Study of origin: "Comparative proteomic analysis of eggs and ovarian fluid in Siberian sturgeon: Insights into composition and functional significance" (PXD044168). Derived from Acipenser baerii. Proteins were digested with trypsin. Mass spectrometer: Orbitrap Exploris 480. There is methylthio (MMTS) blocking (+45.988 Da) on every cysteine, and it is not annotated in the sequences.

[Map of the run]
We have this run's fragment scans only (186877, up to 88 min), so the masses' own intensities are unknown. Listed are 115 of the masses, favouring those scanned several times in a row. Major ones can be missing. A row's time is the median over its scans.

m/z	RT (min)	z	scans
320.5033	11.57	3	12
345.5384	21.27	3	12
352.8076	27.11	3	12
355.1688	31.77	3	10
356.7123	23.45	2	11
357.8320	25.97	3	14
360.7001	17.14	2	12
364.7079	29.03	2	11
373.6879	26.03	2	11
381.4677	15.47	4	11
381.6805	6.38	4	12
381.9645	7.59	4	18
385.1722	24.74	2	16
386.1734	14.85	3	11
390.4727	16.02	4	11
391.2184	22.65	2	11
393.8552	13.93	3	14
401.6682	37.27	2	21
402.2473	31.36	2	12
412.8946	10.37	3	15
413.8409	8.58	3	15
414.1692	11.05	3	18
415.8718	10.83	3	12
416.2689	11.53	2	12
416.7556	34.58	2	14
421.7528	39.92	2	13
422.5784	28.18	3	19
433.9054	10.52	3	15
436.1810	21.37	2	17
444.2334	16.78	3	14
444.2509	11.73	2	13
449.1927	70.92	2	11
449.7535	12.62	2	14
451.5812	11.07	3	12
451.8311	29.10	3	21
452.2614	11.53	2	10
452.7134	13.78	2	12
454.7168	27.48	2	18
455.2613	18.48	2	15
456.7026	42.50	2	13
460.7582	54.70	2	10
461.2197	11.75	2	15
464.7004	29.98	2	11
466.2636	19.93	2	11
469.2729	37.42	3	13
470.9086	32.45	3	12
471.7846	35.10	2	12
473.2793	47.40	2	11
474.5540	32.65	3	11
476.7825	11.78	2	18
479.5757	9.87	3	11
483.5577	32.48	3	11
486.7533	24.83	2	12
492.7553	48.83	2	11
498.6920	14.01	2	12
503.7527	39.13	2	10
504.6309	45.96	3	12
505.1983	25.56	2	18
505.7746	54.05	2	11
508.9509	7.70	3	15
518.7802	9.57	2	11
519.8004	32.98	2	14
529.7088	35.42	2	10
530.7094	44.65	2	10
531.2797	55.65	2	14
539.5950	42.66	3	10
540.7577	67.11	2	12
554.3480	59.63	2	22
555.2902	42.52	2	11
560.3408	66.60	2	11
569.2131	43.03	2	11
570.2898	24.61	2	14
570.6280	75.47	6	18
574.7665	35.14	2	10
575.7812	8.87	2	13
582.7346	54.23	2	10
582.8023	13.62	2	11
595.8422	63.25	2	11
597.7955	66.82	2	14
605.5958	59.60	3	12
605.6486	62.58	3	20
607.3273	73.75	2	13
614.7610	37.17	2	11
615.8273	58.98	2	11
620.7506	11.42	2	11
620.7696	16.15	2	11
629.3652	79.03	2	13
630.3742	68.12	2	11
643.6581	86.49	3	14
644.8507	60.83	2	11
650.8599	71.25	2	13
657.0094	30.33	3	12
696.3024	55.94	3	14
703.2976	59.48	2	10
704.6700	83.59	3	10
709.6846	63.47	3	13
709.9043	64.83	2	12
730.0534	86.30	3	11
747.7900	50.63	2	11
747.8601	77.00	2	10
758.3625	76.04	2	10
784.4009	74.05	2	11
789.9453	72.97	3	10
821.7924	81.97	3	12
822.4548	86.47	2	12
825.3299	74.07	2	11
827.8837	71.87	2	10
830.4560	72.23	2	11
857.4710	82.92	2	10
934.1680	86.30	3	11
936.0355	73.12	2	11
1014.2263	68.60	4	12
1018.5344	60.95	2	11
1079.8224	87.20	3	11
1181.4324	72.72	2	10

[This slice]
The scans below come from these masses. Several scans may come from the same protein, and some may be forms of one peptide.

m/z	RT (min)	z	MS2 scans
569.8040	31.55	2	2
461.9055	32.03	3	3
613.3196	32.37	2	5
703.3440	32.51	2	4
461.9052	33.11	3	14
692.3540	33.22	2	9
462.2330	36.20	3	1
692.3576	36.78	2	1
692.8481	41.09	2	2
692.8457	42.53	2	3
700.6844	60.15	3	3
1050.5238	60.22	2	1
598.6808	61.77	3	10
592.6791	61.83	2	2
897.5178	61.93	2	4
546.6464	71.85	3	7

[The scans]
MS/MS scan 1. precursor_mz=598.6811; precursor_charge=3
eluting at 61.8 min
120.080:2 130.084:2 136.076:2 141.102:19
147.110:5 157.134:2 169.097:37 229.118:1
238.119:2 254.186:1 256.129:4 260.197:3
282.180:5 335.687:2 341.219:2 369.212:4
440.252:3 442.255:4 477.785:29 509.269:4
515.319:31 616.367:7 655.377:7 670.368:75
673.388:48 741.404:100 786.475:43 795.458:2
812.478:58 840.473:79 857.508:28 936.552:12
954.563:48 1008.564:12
ID: RWVLDAVPAIGTPSALK (very strong, 99%)
Source protein: Vitellogenin-like (AOXY_G13922, A0AAD8G1Q3, Acipenser oxyrinchus)
Explained peaks:
internal-PA-CO	141.102
internal-PA	169.097
internal-LD	229.118
internal-GTP-H2O	238.119
internal-GTP	256.129
y2	260.197
internal-PAI	282.180
b5++	335.687
internal-IGTP	369.212
internal-PAIGT	440.252
b3	442.255
y10++	477.785
y5	515.319
y6	616.367
y7-H2O	655.377
b5	670.368
y7	673.388
b6	741.404
y8	786.475
a7	812.478
b7	840.473
y9	857.508
y10-H2O	936.552
y10	954.563
b9	1008.564

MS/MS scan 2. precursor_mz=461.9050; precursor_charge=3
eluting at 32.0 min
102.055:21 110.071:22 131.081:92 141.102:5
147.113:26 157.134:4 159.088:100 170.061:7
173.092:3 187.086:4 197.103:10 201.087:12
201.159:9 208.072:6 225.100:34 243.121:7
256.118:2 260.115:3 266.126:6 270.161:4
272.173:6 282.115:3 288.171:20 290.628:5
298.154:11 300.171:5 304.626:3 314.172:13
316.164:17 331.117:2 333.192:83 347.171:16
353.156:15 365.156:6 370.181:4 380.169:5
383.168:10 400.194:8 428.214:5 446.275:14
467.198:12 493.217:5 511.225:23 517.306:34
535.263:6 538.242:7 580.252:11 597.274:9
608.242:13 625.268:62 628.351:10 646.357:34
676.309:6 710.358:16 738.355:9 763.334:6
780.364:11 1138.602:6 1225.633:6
ID: SASHQNIEAIWK (very strong, 99%)
Source protein: Vitellogenin-like (AOXY_G13922, A0AAD8G1Q3, Acipenser oxyrinchus)
Explained peaks:
immonium E	102.055
immonium H	110.071
a2	131.081
y1	147.113
internal-EA-CO	173.092
internal-SH-CO	197.103
internal-EA	201.087
internal-SH	225.100
b5++	256.118
internal-HQ	266.126
internal-IW	300.171
b6-NH3++	304.626
internal-IEA	314.172
y2-NH3	316.164
y2	333.192
internal-SHQ	353.156
b4-H2O	365.156
internal-HQN	380.169
b4	383.168
internal-NIEA	428.214
y3	446.275
internal-SHQN	467.198
b5-H2O	493.217
b5	511.225
a6	597.274
b6-NH3	608.242
b6	625.268
y5-H2O	628.351
y5	646.357
a7	710.358
b7	738.355
y9	1138.602
y10	1225.633

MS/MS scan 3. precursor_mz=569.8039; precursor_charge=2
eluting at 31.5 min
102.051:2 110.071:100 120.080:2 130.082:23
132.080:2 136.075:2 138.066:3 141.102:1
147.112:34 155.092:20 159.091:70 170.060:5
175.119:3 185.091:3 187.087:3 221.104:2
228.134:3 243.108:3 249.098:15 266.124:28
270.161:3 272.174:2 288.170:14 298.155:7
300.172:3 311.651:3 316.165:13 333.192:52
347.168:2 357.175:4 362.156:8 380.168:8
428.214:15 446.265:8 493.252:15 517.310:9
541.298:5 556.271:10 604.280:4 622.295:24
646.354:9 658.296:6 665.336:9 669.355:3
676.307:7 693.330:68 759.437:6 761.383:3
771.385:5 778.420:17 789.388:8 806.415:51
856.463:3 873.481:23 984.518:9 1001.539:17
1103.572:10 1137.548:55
Compared with scan 2, the neutral mass is about 245.10 Da lighter. Recurring here: scan 2's y1, y2 and y5. Moved by the same mass: that scan's b5 to 266.124 (b2 here), b6 to 380.168 (b3 here), b7 to 493.252 (b4 here).
ID: HQNIEAIWK (very strong, 99%)
Source protein: Vitellogenin-like (AOXY_G13922, A0AAD8G1Q3, Acipenser oxyrinchus)
Explained peaks:
immonium H	110.071
y1	147.112
immonium W	159.091
internal-NI	228.134
internal-QN	243.108
b2-NH3	249.098
b2	266.124
internal-IW-CO	272.174
internal-IW	300.172
b5++	311.651
y2-NH3	316.165
y2	333.192
b6++	347.168
internal-NIE	357.175
b3-H2O	362.156
b3	380.168
internal-NIEA	428.214
b4	493.252
y4	517.310
b5-H2O	604.280
b5	622.295
y5	646.354
a6	665.336
b6-NH3	676.307
b6	693.330
y6	759.437
a7	778.420
b7-NH3	789.388
b7	806.415
y7-NH3	856.463
y7	873.481
y8-NH3	984.518
y8	1001.539

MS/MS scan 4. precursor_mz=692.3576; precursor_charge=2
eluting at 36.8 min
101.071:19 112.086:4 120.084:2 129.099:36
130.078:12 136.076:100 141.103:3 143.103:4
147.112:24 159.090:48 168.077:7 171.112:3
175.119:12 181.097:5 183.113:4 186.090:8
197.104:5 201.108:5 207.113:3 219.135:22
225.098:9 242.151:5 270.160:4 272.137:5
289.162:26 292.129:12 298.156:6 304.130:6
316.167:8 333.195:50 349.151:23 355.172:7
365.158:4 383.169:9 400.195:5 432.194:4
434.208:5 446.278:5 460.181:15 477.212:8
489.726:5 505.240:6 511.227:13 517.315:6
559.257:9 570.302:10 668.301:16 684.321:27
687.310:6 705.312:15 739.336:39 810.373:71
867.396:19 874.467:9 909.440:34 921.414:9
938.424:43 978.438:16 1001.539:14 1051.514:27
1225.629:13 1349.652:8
The same neutral mass as scan 2, in a different charge state, but 5 min later. Recurring here: scan 2's b4, b5, y1, y2, y3 and y10.
ID: SASHQNIEAIWK (very strong, 99%)
Source protein: Vitellogenin-like (AOXY_G13922, A0AAD8G1Q3, Acipenser oxyrinchus)
Explained peaks:
immonium Q	101.071
y1	147.112
immonium W	159.090
b6-H2O++	304.130
y2-NH3	316.167
y2	333.195
a4	355.172
b4-H2O	365.158
b4	383.169
b8++	434.208
y3	446.278
b5	511.227
y4	517.315
b8	867.396
b9-NH3	921.414
b9	938.424
y8	1001.539
b10	1051.514
y10	1225.629

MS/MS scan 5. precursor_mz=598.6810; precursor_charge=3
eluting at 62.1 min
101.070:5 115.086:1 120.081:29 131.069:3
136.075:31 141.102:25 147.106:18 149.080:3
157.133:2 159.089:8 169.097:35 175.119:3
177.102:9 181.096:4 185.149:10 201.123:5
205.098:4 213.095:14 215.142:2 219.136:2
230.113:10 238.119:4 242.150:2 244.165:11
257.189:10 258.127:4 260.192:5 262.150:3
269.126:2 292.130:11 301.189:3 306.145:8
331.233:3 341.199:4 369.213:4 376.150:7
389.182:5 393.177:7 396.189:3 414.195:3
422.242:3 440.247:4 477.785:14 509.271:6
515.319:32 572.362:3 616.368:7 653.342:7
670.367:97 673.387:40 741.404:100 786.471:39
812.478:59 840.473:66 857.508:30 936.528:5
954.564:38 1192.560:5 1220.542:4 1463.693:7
Same precursor as scan 1 and at about the same time. Recurring here: that scan's b7, y5, y6, y7, y8, y9, y10 and y10++.
ID: RWVLDAVPAIGTPSALK (very strong, 99%)
Source protein: Vitellogenin-like (AOXY_G13922, A0AAD8G1Q3, Acipenser oxyrinchus)
Explained peaks:
internal-PA-CO	141.102
immonium W	159.089
internal-PA	169.097
y4-NH3++	201.123
internal-AIG	242.150
y3	331.233
internal-IGTP	369.213
internal-PAIGT	440.247
y10++	477.785
y5	515.319
y6	616.368
b5-NH3	653.342
b5	670.367
y7	673.387
b6	741.404
y8	786.471
a7	812.478
b7	840.473
y9	857.508
y10	954.564

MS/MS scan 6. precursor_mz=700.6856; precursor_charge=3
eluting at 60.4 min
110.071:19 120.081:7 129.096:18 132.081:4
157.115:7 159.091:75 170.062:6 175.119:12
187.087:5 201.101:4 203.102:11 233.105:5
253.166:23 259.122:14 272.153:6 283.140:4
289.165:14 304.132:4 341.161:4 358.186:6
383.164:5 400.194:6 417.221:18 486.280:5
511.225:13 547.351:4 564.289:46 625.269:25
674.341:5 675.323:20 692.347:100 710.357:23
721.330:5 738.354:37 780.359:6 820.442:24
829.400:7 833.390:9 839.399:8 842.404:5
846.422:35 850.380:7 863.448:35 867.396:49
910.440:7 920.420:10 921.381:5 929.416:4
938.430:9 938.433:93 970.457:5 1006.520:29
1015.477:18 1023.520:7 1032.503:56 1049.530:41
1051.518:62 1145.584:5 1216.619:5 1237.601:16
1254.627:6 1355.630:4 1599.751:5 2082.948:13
Compared with scan 4, the neutral mass is about 716.33 Da heavier. The peaks in common include scan 4's b4, b5, b8, b9 and b10. Shifted by that mass: that scan's y1 to 863.448 (y6 here), y2 to 1049.530 (y7 here).
ID: SASHQNIEAIWK(carb)QFQNR (strong, 90%)
Source protein: Vitellogenin-like (AOXY_G13922, A0AAD8G1Q3, Acipenser oxyrinchus)
Explained peaks:
immonium H	110.071
immonium F	120.081
immonium W	159.091
y1	175.119
y2	289.165
b6-H2O++	304.132
internal-WK(carb)	358.186
b4	383.164
y3-NH3	400.194
y3	417.221
b5	511.225
y4	564.289
b6	625.269
y5-NH3	675.323
y5	692.347
a7	710.357
b7-NH3	721.330
b7	738.354
a8	839.399
y6-NH3	846.422
y6	863.448
b8	867.396
a9	910.440
b9-H2O	920.420
b9	938.433
a10	1023.520
y7-NH3	1032.503
y7	1049.530
b10	1051.518
y8-NH3	1145.584
y9-NH3	1216.619
b11	1237.601

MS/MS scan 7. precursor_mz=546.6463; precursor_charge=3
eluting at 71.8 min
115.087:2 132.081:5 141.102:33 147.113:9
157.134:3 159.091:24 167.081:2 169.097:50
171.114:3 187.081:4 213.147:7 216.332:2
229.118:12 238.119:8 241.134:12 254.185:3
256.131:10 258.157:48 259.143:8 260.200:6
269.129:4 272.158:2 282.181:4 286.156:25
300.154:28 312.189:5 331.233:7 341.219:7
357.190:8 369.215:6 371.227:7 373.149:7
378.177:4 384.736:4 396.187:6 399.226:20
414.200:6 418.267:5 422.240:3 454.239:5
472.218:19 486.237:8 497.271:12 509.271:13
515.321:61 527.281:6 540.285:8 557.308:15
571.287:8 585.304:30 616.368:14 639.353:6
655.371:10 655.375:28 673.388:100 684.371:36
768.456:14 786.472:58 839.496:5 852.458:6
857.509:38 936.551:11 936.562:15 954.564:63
Compared with scan 5, the neutral mass is about 156.10 Da lighter. Recurring here: scan 5's y3, y5, y6, y7, y8, y9 and y10. Moved by the same mass: that scan's b6 to 585.304 (b5 here), b7 to 684.371 (b6 here).
ID: WVLDAVPAIGTPSALK (very strong, 99%)
Source protein: Vitellogenin-like (AOXY_G13922, A0AAD8G1Q3, Acipenser oxyrinchus)
Explained peaks:
internal-PA-CO	141.102
y1	147.113
immonium W	159.091
internal-PA	169.097
internal-AV	171.114
internal-LD	229.118
internal-GTP-H2O	238.119
internal-GTP	256.131
a2	258.157
y2	260.200
internal-PAI	282.181
b2	286.156
internal-LDA	300.154
y3	331.233
internal-IGTP	369.215
y8-H2O++	384.736
internal-VLDA	399.226
y4	418.267
y5	515.321
a5	557.308
b5	585.304
y6	616.368
y7-H2O	655.375
y7	673.388
b6	684.371
y8-H2O	768.456
y8	786.472
y9-H2O	839.496
b8	852.458
y9	857.509
y10-H2O	936.551
y10	954.564

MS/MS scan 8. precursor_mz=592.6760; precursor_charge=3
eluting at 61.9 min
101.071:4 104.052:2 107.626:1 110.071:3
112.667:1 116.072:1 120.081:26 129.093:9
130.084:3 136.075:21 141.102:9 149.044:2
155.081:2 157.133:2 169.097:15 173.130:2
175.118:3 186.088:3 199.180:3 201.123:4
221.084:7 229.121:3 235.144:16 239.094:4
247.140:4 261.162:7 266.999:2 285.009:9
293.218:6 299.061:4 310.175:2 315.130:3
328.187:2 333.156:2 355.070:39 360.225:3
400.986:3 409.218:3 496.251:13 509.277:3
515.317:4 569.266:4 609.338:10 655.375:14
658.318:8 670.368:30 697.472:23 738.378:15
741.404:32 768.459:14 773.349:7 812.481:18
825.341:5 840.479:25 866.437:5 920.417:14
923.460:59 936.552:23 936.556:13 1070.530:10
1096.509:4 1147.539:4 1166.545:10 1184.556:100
ID: RWVLDAVPAIGT(-h2o)PSALK (very weak, 30%) or something unlisted (moderate, 70%)
Source protein: Vitellogenin-like (AOXY_G13922, A0AAD8G1Q3, Acipenser oxyrinchus), if the peptide is right
Explained peaks:
y4-NH3++	201.123
y7++	328.187
y5	515.317
y7	655.375
b5	670.368
b6	741.404
y8	768.459
a7	812.481
b7	840.479
y10	936.552

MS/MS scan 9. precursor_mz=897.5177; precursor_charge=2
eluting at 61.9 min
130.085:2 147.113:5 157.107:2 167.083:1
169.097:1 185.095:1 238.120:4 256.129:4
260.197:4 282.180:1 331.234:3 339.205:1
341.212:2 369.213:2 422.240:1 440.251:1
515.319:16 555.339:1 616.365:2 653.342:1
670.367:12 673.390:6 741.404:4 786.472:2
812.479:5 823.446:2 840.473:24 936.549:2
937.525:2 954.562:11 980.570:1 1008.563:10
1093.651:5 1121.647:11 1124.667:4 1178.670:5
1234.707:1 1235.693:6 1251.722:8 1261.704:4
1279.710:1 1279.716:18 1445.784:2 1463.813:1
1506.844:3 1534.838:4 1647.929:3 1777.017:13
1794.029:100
Same neutral mass as scan 5, at another charge and at about the same time. The peaks in common include that scan's b6, b7, y3, y5, y6, y7, y8 and y10.
ID: RWVLDAVPAIGTPSALK (very strong, 99%)
Source protein: Vitellogenin-like (AOXY_G13922, A0AAD8G1Q3, Acipenser oxyrinchus)
Explained peaks:
y1-NH3	130.085
y1	147.113
internal-PA	169.097
internal-GTP-H2O	238.120
internal-GTP	256.129
y2	260.197
internal-PAI	282.180
y3	331.234
internal-AVPA	339.205
internal-IGTP	369.213
internal-PAIGT	440.251
y5	515.319
b4	555.339
y6	616.365
b5-NH3	653.342
b5	670.367
y7	673.390
b6	741.404
y8	786.472
a7	812.479
b7-NH3	823.446
b7	840.473
y10-H2O	936.549
b8	937.525
y10	954.562
a9	980.570
b9	1008.563
a10	1093.651
b10	1121.647
y12	1124.667
b11	1178.670
a12	1251.722
b12-H2O	1261.704
b12	1279.716
b14-H2O	1445.784
b14	1463.813
a15	1506.844
b15	1534.838
b16	1647.929
prec	1794.029

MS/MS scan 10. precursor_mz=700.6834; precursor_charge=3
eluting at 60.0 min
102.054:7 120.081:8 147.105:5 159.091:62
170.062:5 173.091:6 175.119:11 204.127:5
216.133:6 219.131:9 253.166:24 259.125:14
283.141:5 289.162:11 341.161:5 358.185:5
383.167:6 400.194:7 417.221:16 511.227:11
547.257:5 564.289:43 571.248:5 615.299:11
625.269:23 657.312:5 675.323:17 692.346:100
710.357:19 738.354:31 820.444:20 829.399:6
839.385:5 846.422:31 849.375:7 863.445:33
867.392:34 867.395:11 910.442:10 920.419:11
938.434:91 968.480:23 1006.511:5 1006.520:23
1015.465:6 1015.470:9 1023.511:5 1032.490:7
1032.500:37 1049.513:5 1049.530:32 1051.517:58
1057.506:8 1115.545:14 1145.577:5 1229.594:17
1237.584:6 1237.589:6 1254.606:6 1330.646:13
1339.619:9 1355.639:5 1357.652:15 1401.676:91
The same precursor as scan 6 and at about the same time. The peaks in common include that scan's b11, y1, y2, y3, y4, y5, y6 and y7.
ID: SASHQNIEAIWK(carb)QFQNR (strong, 90%)
Source protein: Vitellogenin-like (AOXY_G13922, A0AAD8G1Q3, Acipenser oxyrinchus)
Explained peaks:
immonium E	102.054
immonium F	120.081
immonium W	159.091
y1	175.119
y2	289.162
internal-WK(carb)	358.185
b4	383.167
y3-NH3	400.194
y3	417.221
b5	511.227
y4-NH3	547.257
y4	564.289
b6	625.269
y5-NH3	675.323
y5	692.346
a7	710.357
b7	738.354
y6-NH3	846.422
y6	863.445
b8	867.395
a9	910.442
b9-H2O	920.419
b9	938.434
y7-NH3	1032.500
y7	1049.530
b10	1051.517
y8-NH3	1145.577
b11	1237.589

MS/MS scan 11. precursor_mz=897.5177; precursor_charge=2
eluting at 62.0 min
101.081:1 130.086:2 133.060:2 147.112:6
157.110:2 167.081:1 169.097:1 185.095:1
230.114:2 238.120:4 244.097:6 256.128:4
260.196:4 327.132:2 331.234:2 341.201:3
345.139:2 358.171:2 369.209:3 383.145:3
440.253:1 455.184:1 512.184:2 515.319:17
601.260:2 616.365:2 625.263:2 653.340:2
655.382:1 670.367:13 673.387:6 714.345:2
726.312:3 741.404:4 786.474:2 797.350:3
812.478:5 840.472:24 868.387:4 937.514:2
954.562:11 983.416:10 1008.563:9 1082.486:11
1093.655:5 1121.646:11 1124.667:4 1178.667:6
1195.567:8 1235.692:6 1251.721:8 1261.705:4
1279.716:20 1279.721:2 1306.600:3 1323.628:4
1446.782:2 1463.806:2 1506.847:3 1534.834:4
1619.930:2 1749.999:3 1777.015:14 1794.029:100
The same precursor as scan 9 and at about the same time. Recurring here: that scan's y2, y3, y5, y6, y7, y8, y10 and y12.
ID: RWVLDAVPAIGTPSALK (very strong, 99%)
Source protein: Vitellogenin-like (AOXY_G13922, A0AAD8G1Q3, Acipenser oxyrinchus)
Explained peaks:
y1-NH3	130.086
y1	147.112
internal-GTP-H2O	238.120
internal-GTP	256.128
y2	260.196
y3	331.234
internal-PAIGT	440.253
y5	515.319
y6	616.365
b5-NH3	653.340
y7-H2O	655.382
b5	670.367
y7	673.387
b6	741.404
y8	786.474
a7	812.478
b7	840.472
y10	954.562
b9	1008.563
a10	1093.655
b10	1121.646
y12	1124.667
b11	1178.667
a12	1251.721
b12-H2O	1261.705
b12	1279.716
b14-NH3	1446.782
b14	1463.806
a15	1506.847
b15	1534.834
prec	1794.029

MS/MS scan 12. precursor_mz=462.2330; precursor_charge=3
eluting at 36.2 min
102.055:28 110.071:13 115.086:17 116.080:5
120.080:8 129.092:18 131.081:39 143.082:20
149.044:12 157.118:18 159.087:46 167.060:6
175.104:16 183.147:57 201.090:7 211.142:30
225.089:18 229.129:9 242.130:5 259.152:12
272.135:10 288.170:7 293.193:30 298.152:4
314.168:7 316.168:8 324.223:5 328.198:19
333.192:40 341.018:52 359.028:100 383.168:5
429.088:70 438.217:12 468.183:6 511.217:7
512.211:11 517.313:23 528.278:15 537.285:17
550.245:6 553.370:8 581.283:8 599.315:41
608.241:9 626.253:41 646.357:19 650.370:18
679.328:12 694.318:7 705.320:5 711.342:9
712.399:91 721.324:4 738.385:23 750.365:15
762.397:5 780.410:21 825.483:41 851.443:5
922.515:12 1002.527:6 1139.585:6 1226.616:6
Against scan 4, the neutral mass is about 0.98 Da heavier. Shared peaks include scan 4's b4, y2 and y4. Moved by the same mass: that scan's y8 to 1002.527, y10 to 1226.616.
ID: SASHQN(deam)IEAIWK (weak, 60%) or SASHQ(deam)NIEAIWK (weak, 40%)
Source protein: Vitellogenin-like (AOXY_G13922, A0AAD8G1Q3, Acipenser oxyrinchus)
Explained peaks for the first candidate:
immonium E	102.055
immonium H	110.071
a2	131.081
y2-NH3	316.168
y2	333.192
b4	383.168
y4	517.313
b6-H2O	608.241
b6	626.253
y5	646.357
b7-H2O	721.324
y8	1002.527
y9	1139.585
y10	1226.616

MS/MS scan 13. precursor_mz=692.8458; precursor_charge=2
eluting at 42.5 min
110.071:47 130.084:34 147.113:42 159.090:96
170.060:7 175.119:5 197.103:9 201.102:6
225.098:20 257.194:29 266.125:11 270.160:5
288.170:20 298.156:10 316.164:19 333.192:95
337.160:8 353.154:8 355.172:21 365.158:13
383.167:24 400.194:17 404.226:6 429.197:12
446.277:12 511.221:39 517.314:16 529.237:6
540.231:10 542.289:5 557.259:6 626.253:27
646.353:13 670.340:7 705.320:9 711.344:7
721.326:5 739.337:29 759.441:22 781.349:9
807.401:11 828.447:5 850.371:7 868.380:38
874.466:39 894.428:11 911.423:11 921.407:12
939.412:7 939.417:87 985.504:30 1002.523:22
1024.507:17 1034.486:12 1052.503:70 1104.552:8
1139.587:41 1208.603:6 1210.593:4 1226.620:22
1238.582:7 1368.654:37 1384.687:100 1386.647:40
Compared with scan 4, the neutral mass is about 0.98 Da heavier. Shared peaks include that scan's b4, b5, y1, y2, y3 and y4. Moved by the same mass: scan 4's b8 to 868.380, b9 to 939.417, b10 to 1052.503, y8 to 1002.523, y10 to 1226.620.
ID: SASHQN(deam)IEAIWK (very strong, 99%)
Source protein: Vitellogenin-like (AOXY_G13922, A0AAD8G1Q3, Acipenser oxyrinchus)
Explained peaks:
immonium H	110.071
y1-NH3	130.084
y1	147.113
immonium W	159.090
internal-SH-CO	197.103
internal-SH	225.098
internal-HQ	266.125
y2-NH3	316.164
y2	333.192
a4	355.172
b4-H2O	365.158
b4	383.167
internal-N(deam)IEA	429.197
y3	446.277
b5	511.221
y4	517.314
b6	626.253
y5	646.353
a7	711.344
b7-H2O	721.326
b7	739.337
y6	759.441
b8-H2O	850.371
b8	868.380
y7	874.466
a9	911.423
b9-H2O	921.407
b9	939.417
y8-NH3	985.504
y8	1002.523
a10	1024.507
b10-H2O	1034.486
b10	1052.503
y9	1139.587
y10-H2O	1208.603
a11	1210.593
y10	1226.620
b11	1238.582
prec	1384.687

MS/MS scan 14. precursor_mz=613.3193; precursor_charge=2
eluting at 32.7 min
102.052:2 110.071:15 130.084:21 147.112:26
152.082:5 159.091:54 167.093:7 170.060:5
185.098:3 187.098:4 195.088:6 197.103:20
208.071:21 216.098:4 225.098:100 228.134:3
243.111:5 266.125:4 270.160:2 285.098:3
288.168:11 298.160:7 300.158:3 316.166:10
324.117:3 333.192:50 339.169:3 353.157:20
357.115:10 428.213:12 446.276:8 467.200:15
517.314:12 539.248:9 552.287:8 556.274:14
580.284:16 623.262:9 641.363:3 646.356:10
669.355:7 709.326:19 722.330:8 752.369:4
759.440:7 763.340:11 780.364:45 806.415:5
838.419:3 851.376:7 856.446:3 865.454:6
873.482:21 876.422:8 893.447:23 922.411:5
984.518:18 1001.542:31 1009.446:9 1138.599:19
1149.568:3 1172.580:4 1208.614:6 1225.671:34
Against scan 3, the neutral mass is about 87.03 Da heavier. Shared peaks include scan 3's y1, y2, y4, y5, y6, y7 and y8. Moved by the same mass: that scan's b2 to 353.157 (b3 here), b3 to 467.200 (b4 here), b4 to 580.284 (b5 here), b5 to 709.326 (b6 here), b6 to 780.364 (b7 here).
ID: SHQNIEAIWK (very strong, 99%)
Source protein: Vitellogenin-like (AOXY_G13922, A0AAD8G1Q3, Acipenser oxyrinchus)
Explained peaks:
immonium H	110.071
y1-NH3	130.084
y1	147.112
immonium W	159.091
a2	197.103
b2	225.098
internal-NI	228.134
internal-HQ	266.125
y2-NH3	316.166
y2	333.192
b3	353.157
internal-NIEA	428.213
y3	446.276
b4	467.200
y4	517.314
a5	552.287
b5	580.284
y5	646.356
b6	709.326
a7	752.369
y6	759.440
b7-NH3	763.340
b7	780.364
a8	865.454
y7	873.482
b8-NH3	876.422
b8	893.447
y8-NH3	984.518
y8	1001.542
y9	1138.599

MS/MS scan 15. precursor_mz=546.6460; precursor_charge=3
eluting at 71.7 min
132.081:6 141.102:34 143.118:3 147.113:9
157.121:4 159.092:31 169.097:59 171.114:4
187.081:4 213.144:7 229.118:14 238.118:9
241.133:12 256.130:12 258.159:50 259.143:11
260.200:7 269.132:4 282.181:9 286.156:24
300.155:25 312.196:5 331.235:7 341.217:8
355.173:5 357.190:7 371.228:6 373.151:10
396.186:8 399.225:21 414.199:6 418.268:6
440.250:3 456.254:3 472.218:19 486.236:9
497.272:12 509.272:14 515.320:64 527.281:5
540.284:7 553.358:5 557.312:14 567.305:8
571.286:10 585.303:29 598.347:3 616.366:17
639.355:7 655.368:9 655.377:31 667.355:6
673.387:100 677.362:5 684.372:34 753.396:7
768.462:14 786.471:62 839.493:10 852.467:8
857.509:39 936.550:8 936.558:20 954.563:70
The same precursor as scan 7 and at about the same time. Shared peaks include that scan's y3, y4, y5, y6, y7, y8, y9 and y10.
ID: WVLDAVPAIGTPSALK (very strong, 99%)
Source protein: Vitellogenin-like (AOXY_G13922, A0AAD8G1Q3, Acipenser oxyrinchus)
Explained peaks:
internal-PA-CO	141.102
internal-AV-CO	143.118
y1	147.113
immonium W	159.092
internal-PA	169.097
internal-AV	171.114
internal-LD	229.118
internal-GTP-H2O	238.118
internal-GTP	256.130
y2	260.200
internal-PAI	282.181
b2	286.156
internal-LDA	300.155
y3	331.235
internal-VLDA	399.225
y4	418.268
internal-PAIGT	440.250
y5	515.320
a5	557.312
b5	585.303
y6	616.366
y7-H2O	655.377
y7	673.387
b6	684.372
y8-H2O	768.462
y8	786.471
y9-H2O	839.493
b8	852.467
y9	857.509
y10-H2O	936.550
y10	954.563

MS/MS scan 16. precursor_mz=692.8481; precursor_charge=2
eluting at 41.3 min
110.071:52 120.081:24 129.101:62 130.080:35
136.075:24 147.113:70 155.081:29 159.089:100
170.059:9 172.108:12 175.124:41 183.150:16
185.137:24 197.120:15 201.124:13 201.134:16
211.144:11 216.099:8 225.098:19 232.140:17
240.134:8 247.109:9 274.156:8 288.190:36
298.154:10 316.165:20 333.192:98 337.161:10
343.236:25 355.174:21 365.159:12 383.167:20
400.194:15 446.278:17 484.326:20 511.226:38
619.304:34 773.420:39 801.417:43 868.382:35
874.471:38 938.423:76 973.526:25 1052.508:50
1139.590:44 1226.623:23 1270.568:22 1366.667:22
Same precursor as scan 13. Recurring here: scan 13's b8, b10, y1, y2, y3, y7, y9 and y10.
ID: SASHQN(deam)IEAIWK (strong, 90%)
Source protein: Vitellogenin-like (AOXY_G13922, A0AAD8G1Q3, Acipenser oxyrinchus)
Explained peaks:
immonium H	110.071
y1	147.113
immonium W	159.089
internal-SH	225.098
y2-NH3	316.165
y2	333.192
a4	355.174
b4-H2O	365.159
b4	383.167
y3	446.278
b5	511.226
b8	868.382
y7	874.471
b10	1052.508
y9	1139.590
y10	1226.623

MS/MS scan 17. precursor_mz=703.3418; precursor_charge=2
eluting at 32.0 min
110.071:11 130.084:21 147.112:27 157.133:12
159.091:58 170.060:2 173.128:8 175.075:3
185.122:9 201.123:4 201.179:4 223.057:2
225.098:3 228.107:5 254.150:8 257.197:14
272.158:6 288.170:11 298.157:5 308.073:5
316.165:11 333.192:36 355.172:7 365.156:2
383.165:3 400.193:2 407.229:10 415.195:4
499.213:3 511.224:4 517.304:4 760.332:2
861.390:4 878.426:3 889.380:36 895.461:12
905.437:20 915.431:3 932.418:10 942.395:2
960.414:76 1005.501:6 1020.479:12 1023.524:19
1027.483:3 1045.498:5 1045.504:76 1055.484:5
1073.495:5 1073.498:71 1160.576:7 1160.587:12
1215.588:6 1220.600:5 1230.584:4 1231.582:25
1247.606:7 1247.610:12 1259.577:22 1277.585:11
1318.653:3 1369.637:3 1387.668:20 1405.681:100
Against scan 4, this peptide measures about 21.97 Da heavier. Shared peaks include scan 4's b4, b5, y1, y2 and y4. Moved by the same mass: scan 4's b8 to 889.380, b9 to 960.414, b10 to 1073.498, y8 to 1023.524, y10 to 1247.610.
ID: SASHQNIEAIWK with a sodium ion in place of a proton (+21.982 Da); the site is not settled (strong, 90%)
Source protein: Vitellogenin-like (AOXY_G13922, A0AAD8G1Q3, Acipenser oxyrinchus)
Explained peaks:
immonium H	110.071
y1-NH3	130.084
y1	147.112
immonium W	159.091
internal-SH	225.098
y2-NH3	316.165
y2	333.192
a4	355.172
b4-H2O	365.156
b4	383.165
b5	511.224
y4	517.304
y7-NH3	878.426
b8	889.380
y7	895.461
a9	932.418
b9-H2O	942.395
b9	960.414
y8-H2O	1005.501
y8	1023.524
a10	1045.504
b10-H2O	1055.484
b10	1073.498
y9	1160.587
y10-NH3	1230.584
a11	1231.582
y10	1247.610
b11	1259.577
y11	1318.653
prec	1405.681

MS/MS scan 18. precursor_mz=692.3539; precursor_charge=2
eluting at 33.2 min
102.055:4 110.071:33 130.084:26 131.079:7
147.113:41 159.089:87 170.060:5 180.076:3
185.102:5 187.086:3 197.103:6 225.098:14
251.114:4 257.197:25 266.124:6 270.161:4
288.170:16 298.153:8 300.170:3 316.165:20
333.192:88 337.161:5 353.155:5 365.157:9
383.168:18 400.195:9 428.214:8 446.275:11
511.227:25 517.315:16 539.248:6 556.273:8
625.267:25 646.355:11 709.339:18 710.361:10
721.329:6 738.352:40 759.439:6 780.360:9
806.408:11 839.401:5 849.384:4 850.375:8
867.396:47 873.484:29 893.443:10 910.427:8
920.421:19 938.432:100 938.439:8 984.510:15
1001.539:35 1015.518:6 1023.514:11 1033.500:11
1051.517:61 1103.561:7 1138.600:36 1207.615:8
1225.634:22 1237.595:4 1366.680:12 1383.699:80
Same neutral mass as scan 2, at another charge. The peaks in common include scan 2's b6, b7, y1, y2, y3, y5, y9 and y10.
ID: SASHQNIEAIWK (very strong, 99%)
Source protein: Vitellogenin-like (AOXY_G13922, A0AAD8G1Q3, Acipenser oxyrinchus)
Explained peaks:
immonium E	102.055
immonium H	110.071
y1-NH3	130.084
a2	131.079
y1	147.113
immonium W	159.089
internal-SH-CO	197.103
internal-SH	225.098
internal-HQ	266.124
internal-IW	300.170
y2-NH3	316.165
y2	333.192
internal-SHQ	353.155
b4-H2O	365.157
b4	383.168
internal-NIEA	428.214
y3	446.275
b5	511.227
y4	517.315
b6	625.267
y5	646.355
a7	710.361
b7-NH3	721.329
b7	738.352
y6	759.439
a8	839.401
b8-H2O	849.384
b8-NH3	850.375
b8	867.396
y7	873.484
b9-H2O	920.421
b9	938.432
y8-NH3	984.510
y8	1001.539
b10-H2O	1033.500
b10	1051.517
y9	1138.600
y10-H2O	1207.615
y10	1225.634
b11	1237.595
prec	1383.699

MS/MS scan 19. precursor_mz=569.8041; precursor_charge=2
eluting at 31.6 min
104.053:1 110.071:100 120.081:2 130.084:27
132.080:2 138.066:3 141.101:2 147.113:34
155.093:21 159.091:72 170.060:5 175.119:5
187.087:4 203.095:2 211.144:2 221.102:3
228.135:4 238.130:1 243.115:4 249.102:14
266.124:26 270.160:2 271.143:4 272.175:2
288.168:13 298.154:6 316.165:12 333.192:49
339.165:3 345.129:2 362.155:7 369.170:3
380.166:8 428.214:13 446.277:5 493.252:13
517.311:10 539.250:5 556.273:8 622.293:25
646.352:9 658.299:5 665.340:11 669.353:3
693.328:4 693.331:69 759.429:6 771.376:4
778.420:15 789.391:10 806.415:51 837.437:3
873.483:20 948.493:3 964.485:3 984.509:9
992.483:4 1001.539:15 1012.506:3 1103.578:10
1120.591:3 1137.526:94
The same precursor as scan 3 and at about the same time. The peaks in common include scan 3's b6, b7, y1, y2, y4, y5, y7 and y8.
ID: HQNIEAIWK (very strong, 99%)
Source protein: Vitellogenin-like (AOXY_G13922, A0AAD8G1Q3, Acipenser oxyrinchus)
Explained peaks:
immonium H	110.071
y1-NH3	130.084
y1	147.113
immonium W	159.091
internal-NI	228.135
a2	238.130
b2	266.124
y2-NH3	316.165
y2	333.192
b3-H2O	362.155
b3	380.166
internal-NIEA	428.214
y3	446.277
b4	493.252
y4	517.311
b5	622.293
y5	646.352
a6	665.340
b6	693.331
a7	778.420
b7-NH3	789.391
b7	806.415
y7	873.483
y8-NH3	984.509
b8	992.483
y8	1001.539

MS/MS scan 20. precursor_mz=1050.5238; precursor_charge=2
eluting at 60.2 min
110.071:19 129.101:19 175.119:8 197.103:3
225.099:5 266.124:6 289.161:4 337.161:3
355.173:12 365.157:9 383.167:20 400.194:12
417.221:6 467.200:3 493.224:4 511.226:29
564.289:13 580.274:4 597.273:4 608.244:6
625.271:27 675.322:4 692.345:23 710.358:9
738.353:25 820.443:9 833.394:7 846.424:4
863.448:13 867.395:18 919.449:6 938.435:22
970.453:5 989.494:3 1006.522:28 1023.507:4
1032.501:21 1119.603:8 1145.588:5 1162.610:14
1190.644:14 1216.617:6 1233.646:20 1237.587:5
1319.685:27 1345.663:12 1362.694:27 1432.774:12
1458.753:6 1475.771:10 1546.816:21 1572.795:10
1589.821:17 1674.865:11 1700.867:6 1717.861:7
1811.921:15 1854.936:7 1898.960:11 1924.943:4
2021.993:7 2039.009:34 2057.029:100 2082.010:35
The same neutral mass as scan 6, at another charge and at about the same time. The peaks in common include that scan's b9, b11, y1, y2, y3, y4, y5 and y6.
ID: SASHQNIEAIWK(carb)QFQNR (strong, 90%)
Source protein: Vitellogenin-like (AOXY_G13922, A0AAD8G1Q3, Acipenser oxyrinchus)
Explained peaks:
immonium H	110.071
y1	175.119
internal-SH-CO	197.103
internal-SH	225.099
internal-HQ	266.124
y2	289.161
a4	355.173
b4-H2O	365.157
b4	383.167
y3-NH3	400.194
y3	417.221
internal-SHQN	467.200
b5	511.226
y4	564.289
a6	597.273
b6-NH3	608.244
b6	625.271
y5-NH3	675.322
y5	692.345
a7	710.358
b7	738.353
y6-NH3	846.424
y6	863.448
b8	867.395
y14-NH3++	919.449
b9	938.435
y7-NH3	1032.501
y8-NH3	1145.588
y8	1162.610
y9-NH3	1216.617
y9	1233.646
b11	1237.587
y10-NH3	1345.663
y10	1362.694
y11-NH3	1458.753
y11	1475.771
y12-NH3	1572.795
y12	1589.821
y14	1854.936
y15-NH3	1924.943

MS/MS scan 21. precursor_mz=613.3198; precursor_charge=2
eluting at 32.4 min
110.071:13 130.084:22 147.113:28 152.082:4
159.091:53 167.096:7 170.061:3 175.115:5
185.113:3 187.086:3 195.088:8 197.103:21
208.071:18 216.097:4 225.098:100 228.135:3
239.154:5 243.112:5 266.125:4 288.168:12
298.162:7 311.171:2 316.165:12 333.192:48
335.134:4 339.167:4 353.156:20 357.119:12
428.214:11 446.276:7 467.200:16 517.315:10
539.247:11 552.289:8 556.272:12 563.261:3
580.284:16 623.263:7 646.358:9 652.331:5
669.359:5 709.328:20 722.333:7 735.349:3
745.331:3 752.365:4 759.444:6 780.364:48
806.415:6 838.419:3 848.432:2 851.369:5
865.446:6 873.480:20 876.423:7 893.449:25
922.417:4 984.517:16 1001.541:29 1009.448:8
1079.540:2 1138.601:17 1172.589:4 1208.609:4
Same precursor as scan 14 and at about the same time. Shared peaks include that scan's y2, y3, y4, y5, y6, y7, y8 and y9.
ID: SHQNIEAIWK (very strong, 99%)
Source protein: Vitellogenin-like (AOXY_G13922, A0AAD8G1Q3, Acipenser oxyrinchus)
Explained peaks:
immonium H	110.071
y1-NH3	130.084
y1	147.113
immonium W	159.091
a2	197.103
b2	225.098
internal-NI	228.135
internal-HQ	266.125
y2-NH3	316.165
y2	333.192
b3	353.156
internal-NIEA	428.214
y3	446.276
b4	467.200
y4	517.315
a5	552.289
b5-NH3	563.261
b5	580.284
y5	646.358
b6	709.328
a7	752.365
y6	759.444
b7	780.364
y7	873.480
b8-NH3	876.423
b8	893.449
y8-NH3	984.517
y8	1001.541
y9	1138.601

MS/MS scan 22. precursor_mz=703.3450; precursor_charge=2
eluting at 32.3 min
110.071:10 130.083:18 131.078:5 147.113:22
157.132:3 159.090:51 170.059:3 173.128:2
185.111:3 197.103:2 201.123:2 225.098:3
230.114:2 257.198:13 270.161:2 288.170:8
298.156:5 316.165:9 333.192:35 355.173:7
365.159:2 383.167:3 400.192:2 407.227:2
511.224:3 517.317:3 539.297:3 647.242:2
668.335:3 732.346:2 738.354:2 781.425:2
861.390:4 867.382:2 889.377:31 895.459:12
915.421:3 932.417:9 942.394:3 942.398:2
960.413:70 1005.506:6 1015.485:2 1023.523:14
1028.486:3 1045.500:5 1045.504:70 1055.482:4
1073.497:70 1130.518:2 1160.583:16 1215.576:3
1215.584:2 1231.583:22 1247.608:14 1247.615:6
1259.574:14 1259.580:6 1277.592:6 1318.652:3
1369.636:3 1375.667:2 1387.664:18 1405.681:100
The same precursor as scan 17 and at about the same time. The peaks in common include scan 17's y1, y2, y4, y7, y8, y9, y10 and y11.
ID: SASHQNIEAIWK with a sodium ion in place of a proton (+21.982 Da); the site is not settled (strong, 90%)
Source protein: Vitellogenin-like (AOXY_G13922, A0AAD8G1Q3, Acipenser oxyrinchus)
Explained peaks:
immonium H	110.071
y1	147.113
immonium W	159.090
internal-SH-CO	197.103
internal-SH	225.098
y2-NH3	316.165
y2	333.192
a4	355.173
b4-H2O	365.159
b4	383.167
b5	511.224
y4	517.317
y5	668.335
b7	738.354
y6	781.425
b8	889.377
y7	895.459
a9	932.417
b9-H2O	942.398
b9	960.413
y8-H2O	1005.506
y8	1023.523
a10	1045.504
b10-H2O	1055.482
b10	1073.497
y9	1160.583
a11	1231.583
y10	1247.615
b11	1259.580
y11	1318.652
prec	1405.681

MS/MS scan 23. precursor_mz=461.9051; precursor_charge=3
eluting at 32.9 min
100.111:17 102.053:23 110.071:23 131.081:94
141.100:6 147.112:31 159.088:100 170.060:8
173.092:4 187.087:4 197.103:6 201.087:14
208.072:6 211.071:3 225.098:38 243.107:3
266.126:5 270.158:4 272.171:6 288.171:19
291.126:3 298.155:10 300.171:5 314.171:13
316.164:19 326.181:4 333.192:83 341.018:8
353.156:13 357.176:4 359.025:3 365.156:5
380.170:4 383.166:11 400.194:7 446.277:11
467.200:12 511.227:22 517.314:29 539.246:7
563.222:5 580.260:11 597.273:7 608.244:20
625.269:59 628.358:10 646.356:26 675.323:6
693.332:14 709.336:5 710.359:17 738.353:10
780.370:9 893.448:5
Same neutral mass as scan 18, at another charge and at about the same time. The peaks in common include that scan's b5, b6, b7, y1, y2, y3, y4 and y5.
ID: SASHQNIEAIWK (very strong, 99%)
Source protein: Vitellogenin-like (AOXY_G13922, A0AAD8G1Q3, Acipenser oxyrinchus)
Explained peaks:
immonium H	110.071
a2	131.081
y1	147.112
internal-EA-CO	173.092
internal-SH-CO	197.103
internal-EA	201.087
internal-SH	225.098
internal-QN	243.107
internal-HQ	266.126
internal-IW	300.171
internal-IEA	314.171
y2-NH3	316.164
y2	333.192
internal-SHQ	353.156
internal-NIE	357.176
b4-H2O	365.156
internal-HQN	380.170
b4	383.166
y3	446.277
internal-SHQN	467.200
b5	511.227
y4	517.314
a6	597.273
b6-NH3	608.244
b6	625.269
y5	646.356
a7	710.359
b7	738.353

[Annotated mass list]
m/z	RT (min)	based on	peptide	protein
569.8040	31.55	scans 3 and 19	HQNIEAIWK	Vitellogenin-like (A0AAD8G1Q3)
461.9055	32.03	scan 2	SASHQNIEAIWK	Vitellogenin-like (A0AAD8G1Q3)
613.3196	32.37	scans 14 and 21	SHQNIEAIWK	Vitellogenin-like (A0AAD8G1Q3)
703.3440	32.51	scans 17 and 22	SASHQNIEAIWK with a sodium ion in place of a proton (+21.982 Da); the site is not settled	Vitellogenin-like (A0AAD8G1Q3)
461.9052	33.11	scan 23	SASHQNIEAIWK	Vitellogenin-like (A0AAD8G1Q3)
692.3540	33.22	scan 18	SASHQNIEAIWK	Vitellogenin-like (A0AAD8G1Q3)
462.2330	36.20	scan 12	SASHQN(deam)IEAIWK (site uncertain)	Vitellogenin-like (A0AAD8G1Q3)
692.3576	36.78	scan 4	SASHQNIEAIWK	Vitellogenin-like (A0AAD8G1Q3)
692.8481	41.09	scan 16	SASHQN(deam)IEAIWK	Vitellogenin-like (A0AAD8G1Q3)
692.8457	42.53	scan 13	SASHQN(deam)IEAIWK	Vitellogenin-like (A0AAD8G1Q3)
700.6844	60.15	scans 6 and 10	SASHQNIEAIWK(carb)QFQNR	Vitellogenin-like (A0AAD8G1Q3)
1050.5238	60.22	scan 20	SASHQNIEAIWK(carb)QFQNR	Vitellogenin-like (A0AAD8G1Q3)
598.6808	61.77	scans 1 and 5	RWVLDAVPAIGTPSALK	Vitellogenin-like (A0AAD8G1Q3)
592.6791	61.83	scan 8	RWVLDAVPAIGT(-h2o)PSALK (only a guess)	Vitellogenin-like (A0AAD8G1Q3), if the peptide is right
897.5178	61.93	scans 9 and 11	RWVLDAVPAIGTPSALK	Vitellogenin-like (A0AAD8G1Q3)
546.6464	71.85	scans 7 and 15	WVLDAVPAIGTPSALK	Vitellogenin-like (A0AAD8G1Q3)

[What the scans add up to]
- Scans 1, 2, 3, 4, 5, 6, 7, 9, 10, 11, 12, 13, 14, 15, 16, 17, 18, 19, 20, 21, 22 and 23: 6 peptides of Vitellogenin-like (AOXY_G13922, A0AAD8G1Q3, Acipenser oxyrinchus). These scans cover residues 342-358 and 363-379 of its 1749 residues. Scan 8 may belong here too.